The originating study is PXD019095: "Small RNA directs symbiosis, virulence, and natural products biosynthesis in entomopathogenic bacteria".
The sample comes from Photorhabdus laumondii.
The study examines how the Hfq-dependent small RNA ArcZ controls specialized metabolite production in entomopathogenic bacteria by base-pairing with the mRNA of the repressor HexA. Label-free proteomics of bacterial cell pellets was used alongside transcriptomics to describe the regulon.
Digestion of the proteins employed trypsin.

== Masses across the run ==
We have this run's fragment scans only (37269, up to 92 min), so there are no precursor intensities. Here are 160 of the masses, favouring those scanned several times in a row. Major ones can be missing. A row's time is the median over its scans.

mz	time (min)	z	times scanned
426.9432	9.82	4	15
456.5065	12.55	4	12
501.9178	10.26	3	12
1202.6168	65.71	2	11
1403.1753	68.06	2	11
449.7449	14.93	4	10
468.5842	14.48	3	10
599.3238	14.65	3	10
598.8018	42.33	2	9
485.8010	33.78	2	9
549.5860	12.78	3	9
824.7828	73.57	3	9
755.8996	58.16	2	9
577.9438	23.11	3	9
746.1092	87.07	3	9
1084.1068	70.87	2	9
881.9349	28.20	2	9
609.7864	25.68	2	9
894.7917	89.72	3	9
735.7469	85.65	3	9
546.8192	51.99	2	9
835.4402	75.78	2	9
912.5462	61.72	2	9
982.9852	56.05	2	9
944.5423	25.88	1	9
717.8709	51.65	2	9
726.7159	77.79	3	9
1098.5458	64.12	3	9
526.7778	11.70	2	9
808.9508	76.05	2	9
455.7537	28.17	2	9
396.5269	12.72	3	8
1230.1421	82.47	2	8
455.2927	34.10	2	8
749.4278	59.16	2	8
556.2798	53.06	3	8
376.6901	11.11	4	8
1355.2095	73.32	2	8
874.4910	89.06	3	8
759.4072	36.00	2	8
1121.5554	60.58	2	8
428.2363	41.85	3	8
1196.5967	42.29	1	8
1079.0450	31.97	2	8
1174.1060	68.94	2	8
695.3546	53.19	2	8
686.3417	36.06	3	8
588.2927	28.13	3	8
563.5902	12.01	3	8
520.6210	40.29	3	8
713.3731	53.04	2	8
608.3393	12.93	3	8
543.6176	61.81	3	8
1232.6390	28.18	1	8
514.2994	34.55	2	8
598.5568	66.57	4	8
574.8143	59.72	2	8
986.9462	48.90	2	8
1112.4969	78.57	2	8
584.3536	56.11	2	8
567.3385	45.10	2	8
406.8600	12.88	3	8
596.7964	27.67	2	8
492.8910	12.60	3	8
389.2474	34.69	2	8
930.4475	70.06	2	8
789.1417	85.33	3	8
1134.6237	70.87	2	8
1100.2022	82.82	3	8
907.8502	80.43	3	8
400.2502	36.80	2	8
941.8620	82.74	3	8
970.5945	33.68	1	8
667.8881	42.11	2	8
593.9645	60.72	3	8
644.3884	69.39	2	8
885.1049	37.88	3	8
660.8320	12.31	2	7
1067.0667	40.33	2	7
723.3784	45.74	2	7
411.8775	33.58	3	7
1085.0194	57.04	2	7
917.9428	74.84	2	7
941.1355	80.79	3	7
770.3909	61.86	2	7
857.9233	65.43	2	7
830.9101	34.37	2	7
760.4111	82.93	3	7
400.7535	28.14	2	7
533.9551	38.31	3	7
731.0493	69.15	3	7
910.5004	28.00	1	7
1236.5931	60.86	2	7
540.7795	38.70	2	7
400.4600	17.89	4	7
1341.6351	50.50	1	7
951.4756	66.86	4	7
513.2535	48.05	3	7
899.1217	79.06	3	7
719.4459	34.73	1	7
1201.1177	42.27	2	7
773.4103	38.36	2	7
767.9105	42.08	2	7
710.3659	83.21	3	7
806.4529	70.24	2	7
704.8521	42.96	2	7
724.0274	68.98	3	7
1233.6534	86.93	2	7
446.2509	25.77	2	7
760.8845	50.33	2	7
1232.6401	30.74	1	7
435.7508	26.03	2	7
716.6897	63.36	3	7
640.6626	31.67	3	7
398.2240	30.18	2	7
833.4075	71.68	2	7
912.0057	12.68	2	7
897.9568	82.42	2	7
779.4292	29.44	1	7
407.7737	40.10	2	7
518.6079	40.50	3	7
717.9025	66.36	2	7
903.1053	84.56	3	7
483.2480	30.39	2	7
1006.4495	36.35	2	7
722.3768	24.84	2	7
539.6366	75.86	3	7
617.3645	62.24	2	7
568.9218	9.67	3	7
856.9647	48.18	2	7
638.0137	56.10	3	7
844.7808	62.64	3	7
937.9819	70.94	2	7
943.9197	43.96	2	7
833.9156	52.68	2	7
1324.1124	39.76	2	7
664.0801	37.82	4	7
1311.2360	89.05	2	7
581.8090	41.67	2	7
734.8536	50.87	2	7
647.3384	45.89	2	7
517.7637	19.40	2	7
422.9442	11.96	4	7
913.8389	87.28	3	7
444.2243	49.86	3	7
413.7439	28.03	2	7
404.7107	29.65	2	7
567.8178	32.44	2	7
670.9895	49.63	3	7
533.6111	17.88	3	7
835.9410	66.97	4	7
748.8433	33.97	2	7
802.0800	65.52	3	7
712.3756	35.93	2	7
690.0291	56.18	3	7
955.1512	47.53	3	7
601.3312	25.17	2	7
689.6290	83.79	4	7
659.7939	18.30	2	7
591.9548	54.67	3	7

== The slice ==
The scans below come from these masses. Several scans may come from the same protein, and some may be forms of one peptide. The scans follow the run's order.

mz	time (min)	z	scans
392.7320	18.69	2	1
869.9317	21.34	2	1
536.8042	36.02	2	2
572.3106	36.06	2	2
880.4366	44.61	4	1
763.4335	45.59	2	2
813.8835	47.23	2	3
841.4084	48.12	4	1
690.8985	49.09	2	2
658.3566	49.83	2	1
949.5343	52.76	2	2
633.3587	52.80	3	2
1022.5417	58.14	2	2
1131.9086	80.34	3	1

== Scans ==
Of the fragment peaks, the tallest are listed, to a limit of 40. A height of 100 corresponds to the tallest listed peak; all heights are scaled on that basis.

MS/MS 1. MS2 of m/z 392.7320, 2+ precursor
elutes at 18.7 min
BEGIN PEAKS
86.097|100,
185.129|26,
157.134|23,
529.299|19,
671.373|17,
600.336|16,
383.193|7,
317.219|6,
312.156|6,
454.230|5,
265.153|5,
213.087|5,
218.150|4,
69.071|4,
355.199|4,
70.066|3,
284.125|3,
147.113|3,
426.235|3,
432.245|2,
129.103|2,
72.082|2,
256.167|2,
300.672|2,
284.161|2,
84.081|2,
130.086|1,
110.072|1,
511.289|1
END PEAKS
First choice: IAAPDVAK (confidence 99%)
Source protein: 4-hydroxy-tetrahydrodipicolinate synthase (dapA, A0A6L9JHR6)
Identified fragments: 147.113 -> y1; 218.150 -> y2; 317.219 -> y3; 432.245 -> y4; 529.299 -> y5; 265.153 -> y5 2+; 600.336 -> y6; 300.672 -> y6 2+; 671.373 -> y7; 185.129 -> b2; 256.167 -> b3; 129.103 -> y1-H2O; 130.086 -> y1-NH3; 511.289 -> y5-H2O; 157.134 -> a2; 213.087 -> int(PD); 284.125 -> int(APD); 312.156 -> int(PDV); 383.193 -> int(APDV); 70.066 -> Imm-P; 72.082 -> Imm-V; 84.081 -> Imm-K-NH3; 86.097 -> Imm-L/I

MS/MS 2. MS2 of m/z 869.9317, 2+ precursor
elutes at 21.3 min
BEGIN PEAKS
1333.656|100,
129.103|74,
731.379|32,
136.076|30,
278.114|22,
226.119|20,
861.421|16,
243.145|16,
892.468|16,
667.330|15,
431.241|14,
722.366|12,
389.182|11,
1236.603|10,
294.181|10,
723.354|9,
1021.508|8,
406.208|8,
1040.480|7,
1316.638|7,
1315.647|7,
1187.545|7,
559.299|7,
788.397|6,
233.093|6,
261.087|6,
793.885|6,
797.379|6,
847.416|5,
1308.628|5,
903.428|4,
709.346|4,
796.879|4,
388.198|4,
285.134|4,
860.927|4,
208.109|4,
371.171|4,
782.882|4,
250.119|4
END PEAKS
First choice: YNKPSQEGLYQHFK (confidence 99%)
Source protein: 4-hydroxy-tetrahydrodipicolinate synthase (dapA, A0A6L9JHR6)
Identified fragments: 294.181 -> y2; 431.241 -> y3; 559.299 -> y4; 722.366 -> y5; 892.468 -> y7; 1021.508 -> y8; 1236.603 -> y10; 1333.656 -> y11; 667.330 -> y11 2+; 731.379 -> y12 2+; 788.397 -> y13 2+; 278.114 -> b2; 406.208 -> b3; 1308.628 -> b11; 796.879 -> b13 2+; 129.103 -> y1-H2O; 1315.647 -> y11-H2O; 1316.638 -> y11-NH3; 261.087 -> b2-NH3; 388.198 -> b3-H2O; 389.182 -> b3-NH3; 250.119 -> a2; 860.927 -> parent-H2O 2+; 861.421 -> parent-NH3 2+; 243.145 -> int(NK); 285.134 -> int(HF); 136.076 -> Imm-Y; 797.379 -> b13 2+ isotope

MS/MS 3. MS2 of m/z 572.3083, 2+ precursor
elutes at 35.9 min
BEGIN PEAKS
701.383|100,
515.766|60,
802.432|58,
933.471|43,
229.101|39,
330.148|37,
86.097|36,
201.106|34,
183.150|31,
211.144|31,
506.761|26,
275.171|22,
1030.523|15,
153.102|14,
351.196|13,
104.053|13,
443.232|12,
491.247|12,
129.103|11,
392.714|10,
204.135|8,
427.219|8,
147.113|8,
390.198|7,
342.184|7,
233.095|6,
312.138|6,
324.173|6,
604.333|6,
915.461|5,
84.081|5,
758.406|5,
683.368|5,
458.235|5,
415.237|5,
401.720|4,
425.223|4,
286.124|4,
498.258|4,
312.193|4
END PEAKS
First choice: LPMTPLTDAGK (confidence 99%)
Source protein: 4-hydroxy-tetrahydrodipicolinate synthase (dapA, A0A6L9JHR6)
Identified fragments: 147.113 -> y1; 204.135 -> y2; 275.171 -> y3; 390.198 -> y4; 491.247 -> y5; 604.333 -> y6; 701.383 -> y7; 351.196 -> y7 2+; 802.432 -> y8; 401.720 -> y8 2+; 933.471 -> y9; 1030.523 -> y10; 515.766 -> y10 2+; 211.144 -> b2; 342.184 -> b3; 443.232 -> b4; 129.103 -> y1-H2O; 683.368 -> y7-H2O; 392.714 -> y8-H2O 2+; 915.461 -> y9-H2O; 458.235 -> y9-H2O 2+; 506.761 -> y10-H2O 2+; 324.173 -> b3-H2O; 425.223 -> b4-H2O; 183.150 -> a2; 415.237 -> a4; 201.106 -> int(PM-CO); 229.101 -> int(PM); 233.095 -> int(MT); 312.138 -> int(PMT-H2O); 312.193 -> int(TPL); 330.148 -> int(PMT); 427.219 -> int(PLTD); 498.258 -> int(PLTDA); 84.081 -> Imm-K-NH3; 86.097 -> Imm-L/I; 104.053 -> Imm-M

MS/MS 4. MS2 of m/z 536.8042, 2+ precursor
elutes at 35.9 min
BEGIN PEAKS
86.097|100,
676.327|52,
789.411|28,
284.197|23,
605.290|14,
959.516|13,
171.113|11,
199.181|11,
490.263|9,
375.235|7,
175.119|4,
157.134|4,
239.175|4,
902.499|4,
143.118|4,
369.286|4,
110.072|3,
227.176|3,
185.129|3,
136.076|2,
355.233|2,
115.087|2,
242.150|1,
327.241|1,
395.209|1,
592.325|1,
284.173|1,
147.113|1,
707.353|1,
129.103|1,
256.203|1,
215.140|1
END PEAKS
First choice: LGLIADDTVR (confidence 99%)
Source protein: 4-hydroxy-tetrahydrodipicolinate synthase (dapA, A0A6L9JHR6)
Identified fragments: 175.119 -> y1; 375.235 -> y3; 490.263 -> y4; 605.290 -> y5; 676.327 -> y6; 789.411 -> y7; 395.209 -> y7 2+; 902.499 -> y8; 959.516 -> y9; 171.113 -> b2; 284.197 -> b3; 143.118 -> a2; 256.203 -> a3; 157.134 -> int(IA-CO); 185.129 -> int(IA); 199.181 -> int(LI-CO); 227.176 -> int(LI); 355.233 -> int(GLIA); 86.097 -> Imm-L/I

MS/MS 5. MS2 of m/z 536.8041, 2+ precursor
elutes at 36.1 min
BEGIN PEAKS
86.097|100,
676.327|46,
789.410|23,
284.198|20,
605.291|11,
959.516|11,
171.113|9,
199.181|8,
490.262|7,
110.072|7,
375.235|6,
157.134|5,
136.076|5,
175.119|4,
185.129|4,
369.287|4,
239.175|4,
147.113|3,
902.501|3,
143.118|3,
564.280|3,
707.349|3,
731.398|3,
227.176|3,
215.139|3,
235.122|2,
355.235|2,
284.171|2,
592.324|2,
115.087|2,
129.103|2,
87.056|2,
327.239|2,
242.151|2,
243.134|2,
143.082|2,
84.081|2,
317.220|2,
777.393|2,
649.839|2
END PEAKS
The same precursor as scan 4 and at about the same time. Shared peaks include scan 4's y1, y3, y4, y5, y6, y7, y8 and y9.
First choice: LGLIADDTVR (confidence 99%)
Source protein: 4-hydroxy-tetrahydrodipicolinate synthase (dapA, A0A6L9JHR6)
Identified fragments: 175.119 -> y1; 375.235 -> y3; 490.262 -> y4; 605.291 -> y5; 676.327 -> y6; 789.410 -> y7; 902.501 -> y8; 959.516 -> y9; 171.113 -> b2; 284.198 -> b3; 143.118 -> a2; 157.134 -> int(IA-CO); 185.129 -> int(IA); 199.181 -> int(LI-CO); 227.176 -> int(LI); 355.235 -> int(GLIA); 86.097 -> Imm-L/I

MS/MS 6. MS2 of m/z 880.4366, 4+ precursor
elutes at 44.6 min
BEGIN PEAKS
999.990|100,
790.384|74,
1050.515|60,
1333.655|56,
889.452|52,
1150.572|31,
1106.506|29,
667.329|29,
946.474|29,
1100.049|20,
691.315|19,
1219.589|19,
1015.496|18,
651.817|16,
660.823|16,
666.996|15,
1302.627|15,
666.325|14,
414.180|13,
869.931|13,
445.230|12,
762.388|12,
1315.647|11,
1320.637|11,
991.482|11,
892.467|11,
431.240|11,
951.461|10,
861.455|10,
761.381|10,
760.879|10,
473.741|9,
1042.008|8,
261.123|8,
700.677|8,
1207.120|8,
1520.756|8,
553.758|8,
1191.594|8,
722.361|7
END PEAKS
Compared with scan 2, the neutral mass is about 1779.87 Da heavier. The peaks in common include that scan's y3, y5, y7, y11 and y11 2+.
First choice: RFENSGVVGC(+57.02)LTVTPYYNKPSQEGLYQHFK (confidence 99%)
Source protein: 4-hydroxy-tetrahydrodipicolinate synthase (dapA, A0A6L9JHR6)
Identified fragments: 431.240 -> y3; 722.361 -> y5; 892.467 -> y7; 1333.655 -> y11; 667.329 -> y11 2+; 869.931 -> y14 2+; 951.461 -> y15 2+; 999.990 -> y16 2+; 666.996 -> y16 3+; 1050.515 -> y17 2+; 700.677 -> y17 3+; 1100.049 -> y18 2+; 1150.572 -> y19 2+; 1207.120 -> y20 2+; 1315.647 -> y22 2+; 691.315 -> b6; 790.384 -> b7; 889.452 -> b8; 445.230 -> b8 2+; 946.474 -> b9; 473.741 -> b9 2+; 1106.506 -> b10; 553.758 -> b10 2+; 1219.589 -> b11; 1320.637 -> b12; 660.823 -> b12 2+; 1520.756 -> b14; 760.879 -> b14 2+; 1042.008 -> y17-NH3 2+; 1302.627 -> b12-H2O; 651.817 -> b12-H2O 2+; 762.388 -> a7; 861.455 -> a8; 1191.594 -> a11; 261.123 -> int(PY); 666.325 -> int(PYYNK); 761.381 -> b14 2+ isotope

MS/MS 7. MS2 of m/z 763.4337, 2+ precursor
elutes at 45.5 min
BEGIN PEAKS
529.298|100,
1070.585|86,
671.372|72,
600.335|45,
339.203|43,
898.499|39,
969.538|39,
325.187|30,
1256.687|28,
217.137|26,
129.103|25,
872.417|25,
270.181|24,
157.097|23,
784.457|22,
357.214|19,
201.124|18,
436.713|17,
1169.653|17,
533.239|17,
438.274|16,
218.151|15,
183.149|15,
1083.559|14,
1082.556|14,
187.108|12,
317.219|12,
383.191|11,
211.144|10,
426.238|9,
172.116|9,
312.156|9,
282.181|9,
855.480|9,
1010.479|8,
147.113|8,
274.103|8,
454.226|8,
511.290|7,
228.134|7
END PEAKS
Relative to scan 1, this peptide measures about 741.40 Da heavier. Recurring here: scan 1's y1, y2, y3, y5, y6 and y7.
First choice: GVISVTANIAAPDVAK (confidence 99%)
Source protein: 4-hydroxy-tetrahydrodipicolinate synthase (dapA, A0A6L9JHR6)
Identified fragments: 147.113 -> y1; 218.151 -> y2; 317.219 -> y3; 529.298 -> y5; 600.335 -> y6; 671.372 -> y7; 784.457 -> y8; 898.499 -> y9; 969.538 -> y10; 1070.585 -> y11; 1169.653 -> y12; 1256.687 -> y13; 157.097 -> b2; 270.181 -> b3; 357.214 -> b4; 201.124 -> y2-NH3; 511.290 -> y5-H2O; 339.203 -> b4-H2O; 438.274 -> b5-H2O; 129.103 -> a2; 187.108 -> int(SV); 228.134 -> int(NI); 312.156 -> int(PDV); 383.191 -> int(APDV)

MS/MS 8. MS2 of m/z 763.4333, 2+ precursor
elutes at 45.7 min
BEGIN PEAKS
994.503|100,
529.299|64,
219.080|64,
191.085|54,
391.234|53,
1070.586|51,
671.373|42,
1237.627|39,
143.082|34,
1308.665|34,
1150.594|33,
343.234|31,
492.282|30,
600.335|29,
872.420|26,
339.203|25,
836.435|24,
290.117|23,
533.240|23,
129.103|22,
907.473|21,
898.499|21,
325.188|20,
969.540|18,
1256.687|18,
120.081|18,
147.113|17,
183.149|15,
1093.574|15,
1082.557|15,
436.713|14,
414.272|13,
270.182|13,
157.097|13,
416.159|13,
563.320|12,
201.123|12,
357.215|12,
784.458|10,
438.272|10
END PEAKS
The same precursor as scan 7 and at about the same time. Shared peaks include scan 7's y5, y6, y7, y8, y9, y10, y11 and y13.
First choice: GVISVTANIAAPDVAK (confidence 99%)
Source protein: 4-hydroxy-tetrahydrodipicolinate synthase (dapA, A0A6L9JHR6)
Identified fragments: 147.113 -> y1; 529.299 -> y5; 600.335 -> y6; 671.373 -> y7; 784.458 -> y8; 898.499 -> y9; 969.540 -> y10; 1070.586 -> y11; 1256.687 -> y13; 157.097 -> b2; 270.182 -> b3; 357.215 -> b4; 201.123 -> y2-NH3; 339.203 -> b4-H2O; 438.272 -> b5-H2O; 129.103 -> a2
Looks chimeric with: SMASGVSAC(+57.02)LATPFK [z=2] - 219.080 -> b2; 290.117 -> b3; 391.234 -> y3; 492.282 -> y4; 533.240 -> b6; 563.320 -> y5; 836.435 -> y7; 907.473 -> y8; 994.503 -> y9; 1093.574 -> y10; 1150.594 -> y11; 1237.627 -> y12; 1308.665 -> y13

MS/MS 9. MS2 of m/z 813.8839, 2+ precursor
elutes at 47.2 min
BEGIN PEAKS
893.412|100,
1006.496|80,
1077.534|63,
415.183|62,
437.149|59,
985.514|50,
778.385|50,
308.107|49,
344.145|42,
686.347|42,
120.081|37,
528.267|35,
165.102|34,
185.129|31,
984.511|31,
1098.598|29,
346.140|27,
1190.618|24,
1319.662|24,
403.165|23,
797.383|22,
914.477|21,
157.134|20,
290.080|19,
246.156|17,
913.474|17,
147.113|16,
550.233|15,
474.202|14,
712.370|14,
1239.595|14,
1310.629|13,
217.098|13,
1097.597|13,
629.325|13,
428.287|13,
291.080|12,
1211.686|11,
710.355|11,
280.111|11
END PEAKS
First choice: FC(+57.02)ELALN(+0.98)GQFAEAR (confidence 99%)
Source protein: 4-hydroxy-tetrahydrodipicolinate synthase (dapA, A0A6L9JHR6)
Identified fragments: 246.156 -> y2; 778.385 -> y7; 893.412 -> y8; 1006.496 -> y9; 1077.534 -> y10; 1190.618 -> y11; 1319.662 -> y12; 308.107 -> b2; 437.149 -> b3; 550.233 -> b4; 280.111 -> a2; 157.134 -> int(LA-CO); 185.129 -> int(LA); 290.080 -> int(C(+57.02)E); 403.165 -> int(C(+57.02)EL); 474.202 -> int(C(+57.02)ELA); 120.081 -> Imm-F

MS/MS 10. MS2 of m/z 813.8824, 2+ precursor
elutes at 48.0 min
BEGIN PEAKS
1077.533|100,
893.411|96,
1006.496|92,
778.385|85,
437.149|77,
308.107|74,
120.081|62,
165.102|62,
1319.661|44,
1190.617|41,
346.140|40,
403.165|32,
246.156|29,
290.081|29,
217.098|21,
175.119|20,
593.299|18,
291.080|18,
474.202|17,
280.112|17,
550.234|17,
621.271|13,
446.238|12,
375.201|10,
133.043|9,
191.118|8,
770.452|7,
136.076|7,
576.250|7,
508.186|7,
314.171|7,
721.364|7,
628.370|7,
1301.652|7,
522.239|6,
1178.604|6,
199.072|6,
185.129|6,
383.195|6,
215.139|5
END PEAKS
The same precursor as scan 9. The peaks in common include that scan's b4, y2, y7, y8, y9, y10, y11 and y12.
First choice: FC(+57.02)ELALN(+0.98)GQFAEAR (confidence 99%)
Source protein: 4-hydroxy-tetrahydrodipicolinate synthase (dapA, A0A6L9JHR6)
Identified fragments: 175.119 -> y1; 246.156 -> y2; 375.201 -> y3; 446.238 -> y4; 593.299 -> y5; 721.364 -> y6; 778.385 -> y7; 893.411 -> y8; 1006.496 -> y9; 1077.533 -> y10; 1190.617 -> y11; 1319.661 -> y12; 308.107 -> b2; 437.149 -> b3; 550.234 -> b4; 621.271 -> b5; 1301.652 -> y12-H2O; 280.112 -> a2; 522.239 -> a4; 185.129 -> int(LA); 290.081 -> int(C(+57.02)E); 314.171 -> int(ELA); 403.165 -> int(C(+57.02)EL); 474.202 -> int(C(+57.02)ELA); 120.081 -> Imm-F; 133.043 -> Imm-C(cam)

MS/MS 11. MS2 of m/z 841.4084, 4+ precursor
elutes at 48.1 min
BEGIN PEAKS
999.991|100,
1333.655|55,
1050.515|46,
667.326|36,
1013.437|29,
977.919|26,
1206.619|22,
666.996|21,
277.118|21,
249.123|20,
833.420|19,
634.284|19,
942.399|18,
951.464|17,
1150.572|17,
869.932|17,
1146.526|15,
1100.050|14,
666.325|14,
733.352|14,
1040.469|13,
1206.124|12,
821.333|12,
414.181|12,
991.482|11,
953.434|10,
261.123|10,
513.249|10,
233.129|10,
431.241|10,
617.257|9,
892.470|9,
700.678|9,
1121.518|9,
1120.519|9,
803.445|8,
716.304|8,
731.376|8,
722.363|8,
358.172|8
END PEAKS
Against scan 6, this peptide measures about 156.11 Da lighter. Recurring here: scan 6's y14 2+, y15 2+, y16 2+, y16 3+, y17 2+, y17 3+, y18 2+ and y19 2+. Shifted by that mass: scan 6's b7 to 634.284 (b6 here), b8 to 733.352 (b7 here).
First choice: FENSGVVGC(+57.02)LTVTPYYNKPSQEGLYQHFK (confidence 99%)
Source protein: 4-hydroxy-tetrahydrodipicolinate synthase (dapA, A0A6L9JHR6)
Identified fragments: 431.241 -> y3; 722.363 -> y5; 892.470 -> y7; 1333.655 -> y11; 667.326 -> y11 2+; 731.376 -> y12 2+; 869.932 -> y14 2+; 951.464 -> y15 2+; 999.991 -> y16 2+; 666.996 -> y16 3+; 1050.515 -> y17 2+; 700.678 -> y17 3+; 1100.050 -> y18 2+; 1150.572 -> y19 2+; 277.118 -> b2; 634.284 -> b6; 733.352 -> b7; 617.257 -> b6-NH3; 1146.526 -> b11-H2O; 249.123 -> a2; 233.129 -> int(PY-CO); 261.123 -> int(PY); 358.172 -> int(NSGV); 666.325 -> int(PYYNK)

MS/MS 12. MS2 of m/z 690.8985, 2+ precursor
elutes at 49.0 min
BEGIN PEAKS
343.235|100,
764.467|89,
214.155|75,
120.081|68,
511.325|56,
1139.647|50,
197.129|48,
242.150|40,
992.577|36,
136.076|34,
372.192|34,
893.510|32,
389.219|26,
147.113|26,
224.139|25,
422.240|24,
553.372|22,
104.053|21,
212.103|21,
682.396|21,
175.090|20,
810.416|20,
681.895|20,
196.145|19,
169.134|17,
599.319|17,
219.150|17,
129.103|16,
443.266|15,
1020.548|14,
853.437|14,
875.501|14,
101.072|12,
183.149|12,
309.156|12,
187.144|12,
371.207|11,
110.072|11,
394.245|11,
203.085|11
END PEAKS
First choice: QLFVEPNPIPVK (confidence 99%)
Source protein: 4-hydroxy-tetrahydrodipicolinate synthase (dapA, A0A6L9JHR6)
Identified fragments: 147.113 -> y1; 343.235 -> y3; 553.372 -> y5; 764.467 -> y7; 893.510 -> y8; 992.577 -> y9; 1139.647 -> y10; 242.150 -> b2; 389.219 -> b3; 129.103 -> y1-H2O; 875.501 -> y8-H2O; 224.139 -> b2-H2O; 371.207 -> b3-H2O; 372.192 -> b3-NH3; 599.319 -> b5-H2O; 810.416 -> b7-H2O; 1020.548 -> b9-H2O; 101.072 -> a1; 214.155 -> a2; 681.895 -> parent-H2O 2+; 169.134 -> int(PV-CO); 197.129 -> int(PV); 212.103 -> int(PN); 309.156 -> int(PNP); 422.240 -> int(PNPI); 120.081 -> Imm-F; 682.396 -> parent-H2O 2+ isotope

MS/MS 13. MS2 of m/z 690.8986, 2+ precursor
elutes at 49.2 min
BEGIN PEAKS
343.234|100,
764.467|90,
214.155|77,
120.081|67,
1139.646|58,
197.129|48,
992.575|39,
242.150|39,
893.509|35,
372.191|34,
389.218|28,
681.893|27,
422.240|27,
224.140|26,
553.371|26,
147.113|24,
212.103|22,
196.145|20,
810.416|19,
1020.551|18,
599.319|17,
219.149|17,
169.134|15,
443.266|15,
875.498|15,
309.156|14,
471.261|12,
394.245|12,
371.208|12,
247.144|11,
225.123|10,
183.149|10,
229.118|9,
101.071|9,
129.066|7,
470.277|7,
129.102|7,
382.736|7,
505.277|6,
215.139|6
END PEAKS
Same precursor as scan 12 and at about the same time. Shared peaks include scan 12's b3, y1, y3, y5, y7, y8, y9 and y10.
First choice: QLFVEPNPIPVK (confidence 99%)
Source protein: 4-hydroxy-tetrahydrodipicolinate synthase (dapA, A0A6L9JHR6)
Identified fragments: 147.113 -> y1; 343.234 -> y3; 553.371 -> y5; 764.467 -> y7; 382.736 -> y7 2+; 893.509 -> y8; 992.575 -> y9; 1139.646 -> y10; 242.150 -> b2; 389.218 -> b3; 129.102 -> y1-H2O; 875.498 -> y8-H2O; 224.140 -> b2-H2O; 225.123 -> b2-NH3; 371.208 -> b3-H2O; 372.191 -> b3-NH3; 470.277 -> b4-H2O; 471.261 -> b4-NH3; 599.319 -> b5-H2O; 810.416 -> b7-H2O; 1020.551 -> b9-H2O; 101.071 -> a1; 214.155 -> a2; 681.893 -> parent-H2O 2+; 169.134 -> int(PV-CO); 197.129 -> int(PV); 212.103 -> int(PN); 219.149 -> int(FV-CO); 229.118 -> int(VE); 247.144 -> int(FV); 309.156 -> int(PNP); 422.240 -> int(PNPI); 120.081 -> Imm-F

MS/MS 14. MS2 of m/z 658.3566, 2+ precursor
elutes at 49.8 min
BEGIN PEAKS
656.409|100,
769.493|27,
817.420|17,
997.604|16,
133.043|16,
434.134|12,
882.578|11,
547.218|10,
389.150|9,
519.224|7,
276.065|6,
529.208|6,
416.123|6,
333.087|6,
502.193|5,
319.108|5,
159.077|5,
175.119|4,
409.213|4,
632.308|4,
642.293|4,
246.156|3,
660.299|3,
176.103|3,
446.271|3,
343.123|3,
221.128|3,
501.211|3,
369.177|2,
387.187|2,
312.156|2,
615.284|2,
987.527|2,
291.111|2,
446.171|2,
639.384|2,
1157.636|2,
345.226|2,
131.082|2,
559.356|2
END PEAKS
First choice: TGC(+57.02)DLLPLTVAR (confidence 99%)
Source protein: 4-hydroxy-tetrahydrodipicolinate synthase (dapA, A0A6L9JHR6)
Identified fragments: 175.119 -> y1; 246.156 -> y2; 345.226 -> y3; 446.271 -> y4; 559.356 -> y5; 656.409 -> y6; 769.493 -> y7; 882.578 -> y8; 997.604 -> y9; 1157.636 -> y10; 159.077 -> b2; 319.108 -> b3; 434.134 -> b4; 547.218 -> b5; 660.299 -> b6; 639.384 -> y6-NH3; 416.123 -> b4-H2O; 529.208 -> b5-H2O; 642.293 -> b6-H2O; 131.082 -> a2; 291.111 -> a3; 519.224 -> a5; 632.308 -> a6; 276.065 -> int(C(+57.02)D); 333.087 -> int(GC(+57.02)D); 389.150 -> int(C(+57.02)DL); 446.171 -> int(GC(+57.02)DL); 133.043 -> Imm-C(cam)

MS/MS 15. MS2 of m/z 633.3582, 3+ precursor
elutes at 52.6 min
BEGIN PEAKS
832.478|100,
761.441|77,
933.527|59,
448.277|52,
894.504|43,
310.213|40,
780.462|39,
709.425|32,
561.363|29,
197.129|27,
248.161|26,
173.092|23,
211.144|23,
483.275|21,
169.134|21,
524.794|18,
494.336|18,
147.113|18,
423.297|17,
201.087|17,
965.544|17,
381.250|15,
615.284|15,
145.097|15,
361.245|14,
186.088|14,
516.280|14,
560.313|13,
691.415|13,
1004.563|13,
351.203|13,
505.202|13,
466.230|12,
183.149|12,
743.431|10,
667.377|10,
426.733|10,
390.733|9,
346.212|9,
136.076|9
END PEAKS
First choice: IPVIAGTGANATAEAISLTK (confidence 95%)
Source protein: 4-hydroxy-tetrahydrodipicolinate synthase (dapA, A0A6L9JHR6)
Identified fragments: 147.113 -> y1; 248.161 -> y2; 361.245 -> y3; 448.277 -> y4; 561.363 -> y5; 761.441 -> y7; 832.478 -> y8; 933.527 -> y9; 1004.563 -> y10; 211.144 -> b2; 310.213 -> b3; 423.297 -> b4; 494.336 -> b5; 709.425 -> b8; 780.462 -> b9; 894.504 -> b10; 965.544 -> b11; 743.431 -> y7-H2O; 691.415 -> b8-H2O; 183.149 -> a2; 145.097 -> int(AT-CO); 169.134 -> int(PV-CO); 173.092 -> int(AT); 186.088 -> int(AN); 197.129 -> int(PV); 201.087 -> int(AE); 381.250 -> int(PVIA)

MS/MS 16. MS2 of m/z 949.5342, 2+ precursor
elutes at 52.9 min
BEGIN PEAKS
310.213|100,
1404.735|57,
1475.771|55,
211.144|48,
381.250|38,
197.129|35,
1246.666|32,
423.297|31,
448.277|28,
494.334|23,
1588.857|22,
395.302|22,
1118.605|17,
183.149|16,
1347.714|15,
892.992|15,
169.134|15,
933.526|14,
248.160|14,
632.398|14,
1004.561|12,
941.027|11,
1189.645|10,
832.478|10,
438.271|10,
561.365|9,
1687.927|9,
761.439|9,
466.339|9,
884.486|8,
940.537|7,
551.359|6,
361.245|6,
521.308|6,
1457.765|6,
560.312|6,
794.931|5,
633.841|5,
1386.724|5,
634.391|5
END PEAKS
The same neutral mass as scan 15, at another charge and at about the same time. Recurring here: that scan's y2, y3, y4, y5, y7, y8, y9 and y10.
First choice: IPVIAGTGANATAEAISLTK (confidence 99%)
Source protein: 4-hydroxy-tetrahydrodipicolinate synthase (dapA, A0A6L9JHR6)
Identified fragments: 248.160 -> y2; 361.245 -> y3; 448.277 -> y4; 561.365 -> y5; 632.398 -> y6; 761.439 -> y7; 832.478 -> y8; 933.526 -> y9; 1004.561 -> y10; 1118.605 -> y11; 1189.645 -> y12; 1246.666 -> y13; 1347.714 -> y14; 1404.735 -> y15; 1475.771 -> y16; 1588.857 -> y17; 794.931 -> y17 2+; 1687.927 -> y18; 892.992 -> y19 2+; 211.144 -> b2; 310.213 -> b3; 423.297 -> b4; 494.334 -> b5; 551.359 -> b6; 1386.724 -> y15-H2O; 1457.765 -> y16-H2O; 884.486 -> y19-NH3 2+; 634.391 -> b7-H2O; 183.149 -> a2; 395.302 -> a4; 466.339 -> a5; 940.537 -> parent-H2O 2+; 941.027 -> parent-NH3 2+; 169.134 -> int(PV-CO); 197.129 -> int(PV); 381.250 -> int(PVIA); 438.271 -> int(PVIAG)

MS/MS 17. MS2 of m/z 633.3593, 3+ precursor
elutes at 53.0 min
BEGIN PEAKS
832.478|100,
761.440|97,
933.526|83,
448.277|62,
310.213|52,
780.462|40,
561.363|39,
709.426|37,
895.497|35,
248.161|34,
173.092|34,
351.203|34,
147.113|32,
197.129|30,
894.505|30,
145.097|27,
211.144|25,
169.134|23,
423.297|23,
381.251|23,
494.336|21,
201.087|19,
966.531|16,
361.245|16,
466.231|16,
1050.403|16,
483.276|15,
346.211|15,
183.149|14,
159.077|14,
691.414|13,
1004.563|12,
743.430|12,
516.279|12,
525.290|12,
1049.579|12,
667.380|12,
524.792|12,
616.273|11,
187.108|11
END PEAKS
The same neutral mass as scan 16, in a different charge state and at about the same time. The peaks in common include that scan's y2, y3, y4, y5, y7, y8, y9 and y10.
First choice: IPVIAGTGANATAEAISLTK (confidence 98%)
Source protein: 4-hydroxy-tetrahydrodipicolinate synthase (dapA, A0A6L9JHR6)
Identified fragments: 147.113 -> y1; 248.161 -> y2; 361.245 -> y3; 448.277 -> y4; 561.363 -> y5; 761.440 -> y7; 832.478 -> y8; 933.526 -> y9; 1004.563 -> y10; 211.144 -> b2; 310.213 -> b3; 423.297 -> b4; 494.336 -> b5; 709.426 -> b8; 780.462 -> b9; 894.505 -> b10; 743.430 -> y7-H2O; 691.414 -> b8-H2O; 183.149 -> a2; 145.097 -> int(AT-CO); 159.077 -> int(GT); 169.134 -> int(PV-CO); 173.092 -> int(AT); 197.129 -> int(PV); 201.087 -> int(AE); 381.251 -> int(PVIA)

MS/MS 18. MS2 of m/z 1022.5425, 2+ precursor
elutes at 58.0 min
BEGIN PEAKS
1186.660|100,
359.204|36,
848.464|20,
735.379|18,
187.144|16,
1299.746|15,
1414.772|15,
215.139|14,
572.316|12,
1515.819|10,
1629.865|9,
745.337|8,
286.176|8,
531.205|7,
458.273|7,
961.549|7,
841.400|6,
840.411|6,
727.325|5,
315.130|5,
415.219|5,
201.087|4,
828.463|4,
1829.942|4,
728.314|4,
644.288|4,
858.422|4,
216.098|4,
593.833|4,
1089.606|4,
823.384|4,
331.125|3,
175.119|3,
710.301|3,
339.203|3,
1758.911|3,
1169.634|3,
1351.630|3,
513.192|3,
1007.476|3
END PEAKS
First choice: TIAENTDLPQILYNVPSR (confidence 99%)
Source protein: 4-hydroxy-tetrahydrodipicolinate synthase (dapA, A0A6L9JHR6)
Identified fragments: 175.119 -> y1; 359.204 -> y3; 458.273 -> y4; 572.316 -> y5; 735.379 -> y6; 848.464 -> y7; 961.549 -> y8; 1089.606 -> y9; 1186.660 -> y10; 593.833 -> y10 2+; 1299.746 -> y11; 1414.772 -> y12; 1515.819 -> y13; 1629.865 -> y14; 1758.911 -> y15; 1829.942 -> y16; 215.139 -> b2; 286.176 -> b3; 415.219 -> b4; 745.337 -> b7; 858.422 -> b8; 1169.634 -> y10-NH3; 727.325 -> b7-H2O; 728.314 -> b7-NH3; 840.411 -> b8-H2O; 841.400 -> b8-NH3; 187.144 -> a2; 201.087 -> int(AE); 216.098 -> int(NT); 315.130 -> int(AEN); 331.125 -> int(NTD); 339.203 -> int(LPQ)

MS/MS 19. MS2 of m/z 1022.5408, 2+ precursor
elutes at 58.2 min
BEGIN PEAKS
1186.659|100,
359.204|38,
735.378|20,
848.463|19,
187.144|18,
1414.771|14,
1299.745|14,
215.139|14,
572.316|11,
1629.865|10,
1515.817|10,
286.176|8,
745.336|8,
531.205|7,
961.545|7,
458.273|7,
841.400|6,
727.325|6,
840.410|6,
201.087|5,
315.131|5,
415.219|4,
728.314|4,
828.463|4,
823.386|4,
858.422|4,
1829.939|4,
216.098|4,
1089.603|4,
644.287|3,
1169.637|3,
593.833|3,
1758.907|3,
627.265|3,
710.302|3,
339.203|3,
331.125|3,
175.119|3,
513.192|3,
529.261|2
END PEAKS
Same precursor as scan 18 and at about the same time. The peaks in common include scan 18's y10, y10 2+, y11, y12, y13, y14, y15 and y16.
First choice: TIAENTDLPQILYNVPSR (confidence 99%)
Source protein: 4-hydroxy-tetrahydrodipicolinate synthase (dapA, A0A6L9JHR6)
Identified fragments: 175.119 -> y1; 359.204 -> y3; 458.273 -> y4; 572.316 -> y5; 735.378 -> y6; 848.463 -> y7; 961.545 -> y8; 1089.603 -> y9; 1186.659 -> y10; 593.833 -> y10 2+; 1299.745 -> y11; 1414.771 -> y12; 1515.817 -> y13; 1629.865 -> y14; 1758.907 -> y15; 1829.939 -> y16; 215.139 -> b2; 286.176 -> b3; 415.219 -> b4; 529.261 -> b5; 745.336 -> b7; 858.422 -> b8; 1169.637 -> y10-NH3; 727.325 -> b7-H2O; 728.314 -> b7-NH3; 840.410 -> b8-H2O; 841.400 -> b8-NH3; 187.144 -> a2; 201.087 -> int(AE); 216.098 -> int(NT); 315.131 -> int(AEN); 331.125 -> int(NTD); 339.203 -> int(LPQ)

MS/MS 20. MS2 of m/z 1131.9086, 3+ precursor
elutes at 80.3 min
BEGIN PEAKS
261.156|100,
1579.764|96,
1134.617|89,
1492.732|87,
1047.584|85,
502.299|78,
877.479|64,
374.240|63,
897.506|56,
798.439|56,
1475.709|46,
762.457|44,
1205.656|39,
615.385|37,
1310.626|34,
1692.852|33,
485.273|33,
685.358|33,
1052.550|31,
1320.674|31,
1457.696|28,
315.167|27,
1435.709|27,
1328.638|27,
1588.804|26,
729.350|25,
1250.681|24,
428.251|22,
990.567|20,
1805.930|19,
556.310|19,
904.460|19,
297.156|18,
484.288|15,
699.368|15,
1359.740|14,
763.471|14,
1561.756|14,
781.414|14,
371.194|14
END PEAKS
First choice: VSQIQELVNDDSFILLSGDDASGLDFIQLGGK (confidence 99%)
Source protein: 4-hydroxy-tetrahydrodipicolinate synthase (dapA, A0A6L9JHR6)
Identified fragments: 261.156 -> y3; 374.240 -> y4; 502.299 -> y5; 615.385 -> y6; 762.457 -> y7; 877.479 -> y8; 990.567 -> y9; 1047.584 -> y10; 1134.617 -> y11; 1205.656 -> y12; 1320.674 -> y13; 1435.709 -> y14; 1492.732 -> y15; 1579.764 -> y16; 1692.852 -> y17; 1805.930 -> y18; 315.167 -> b3; 428.251 -> b4; 556.310 -> b5; 685.358 -> b6; 798.439 -> b7; 897.506 -> b8; 1328.638 -> b12; 1475.709 -> b13; 485.273 -> y5-NH3; 1561.756 -> y16-H2O; 297.156 -> b3-H2O; 781.414 -> b7-NH3; 1310.626 -> b12-H2O; 1457.696 -> b13-H2O; 371.194 -> int(IQE); 763.471 -> y7 isotope

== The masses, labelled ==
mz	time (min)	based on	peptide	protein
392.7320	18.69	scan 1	IAAPDVAK	dapA
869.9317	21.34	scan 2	YNKPSQEGLYQHFK	dapA
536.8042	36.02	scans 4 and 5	LGLIADDTVR	dapA
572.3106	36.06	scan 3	LPMTPLTDAGK	dapA
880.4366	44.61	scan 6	RFENSGVVGC(+57.02)LTVTPYYNKPSQEGLYQHFK	dapA
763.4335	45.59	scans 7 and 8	GVISVTANIAAPDVAK	dapA
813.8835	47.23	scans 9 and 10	FC(+57.02)ELALN(+0.98)GQFAEAR	dapA
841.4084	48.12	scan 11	FENSGVVGC(+57.02)LTVTPYYNKPSQEGLYQHFK	dapA
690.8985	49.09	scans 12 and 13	QLFVEPNPIPVK	dapA
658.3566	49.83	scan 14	TGC(+57.02)DLLPLTVAR	dapA
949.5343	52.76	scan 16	IPVIAGTGANATAEAISLTK	dapA
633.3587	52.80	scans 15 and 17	IPVIAGTGANATAEAISLTK	dapA
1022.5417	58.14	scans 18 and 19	TIAENTDLPQILYNVPSR	dapA
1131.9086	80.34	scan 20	VSQIQELVNDDSFILLSGDDASGLDFIQLGGK	dapA

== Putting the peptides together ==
- Scans 1, 2, 3, 4, 5, 6, 7, 8, 9, 10, 11, 12, 13, 14, 15, 16, 17, 18, 19 and 20: 13 peptides of 4-hydroxy-tetrahydrodipicolinate synthase (dapA, A0A6L9JHR6). These scans cover residues 77-156, 176-237, 249-260 and 266-286 of its 299 residues.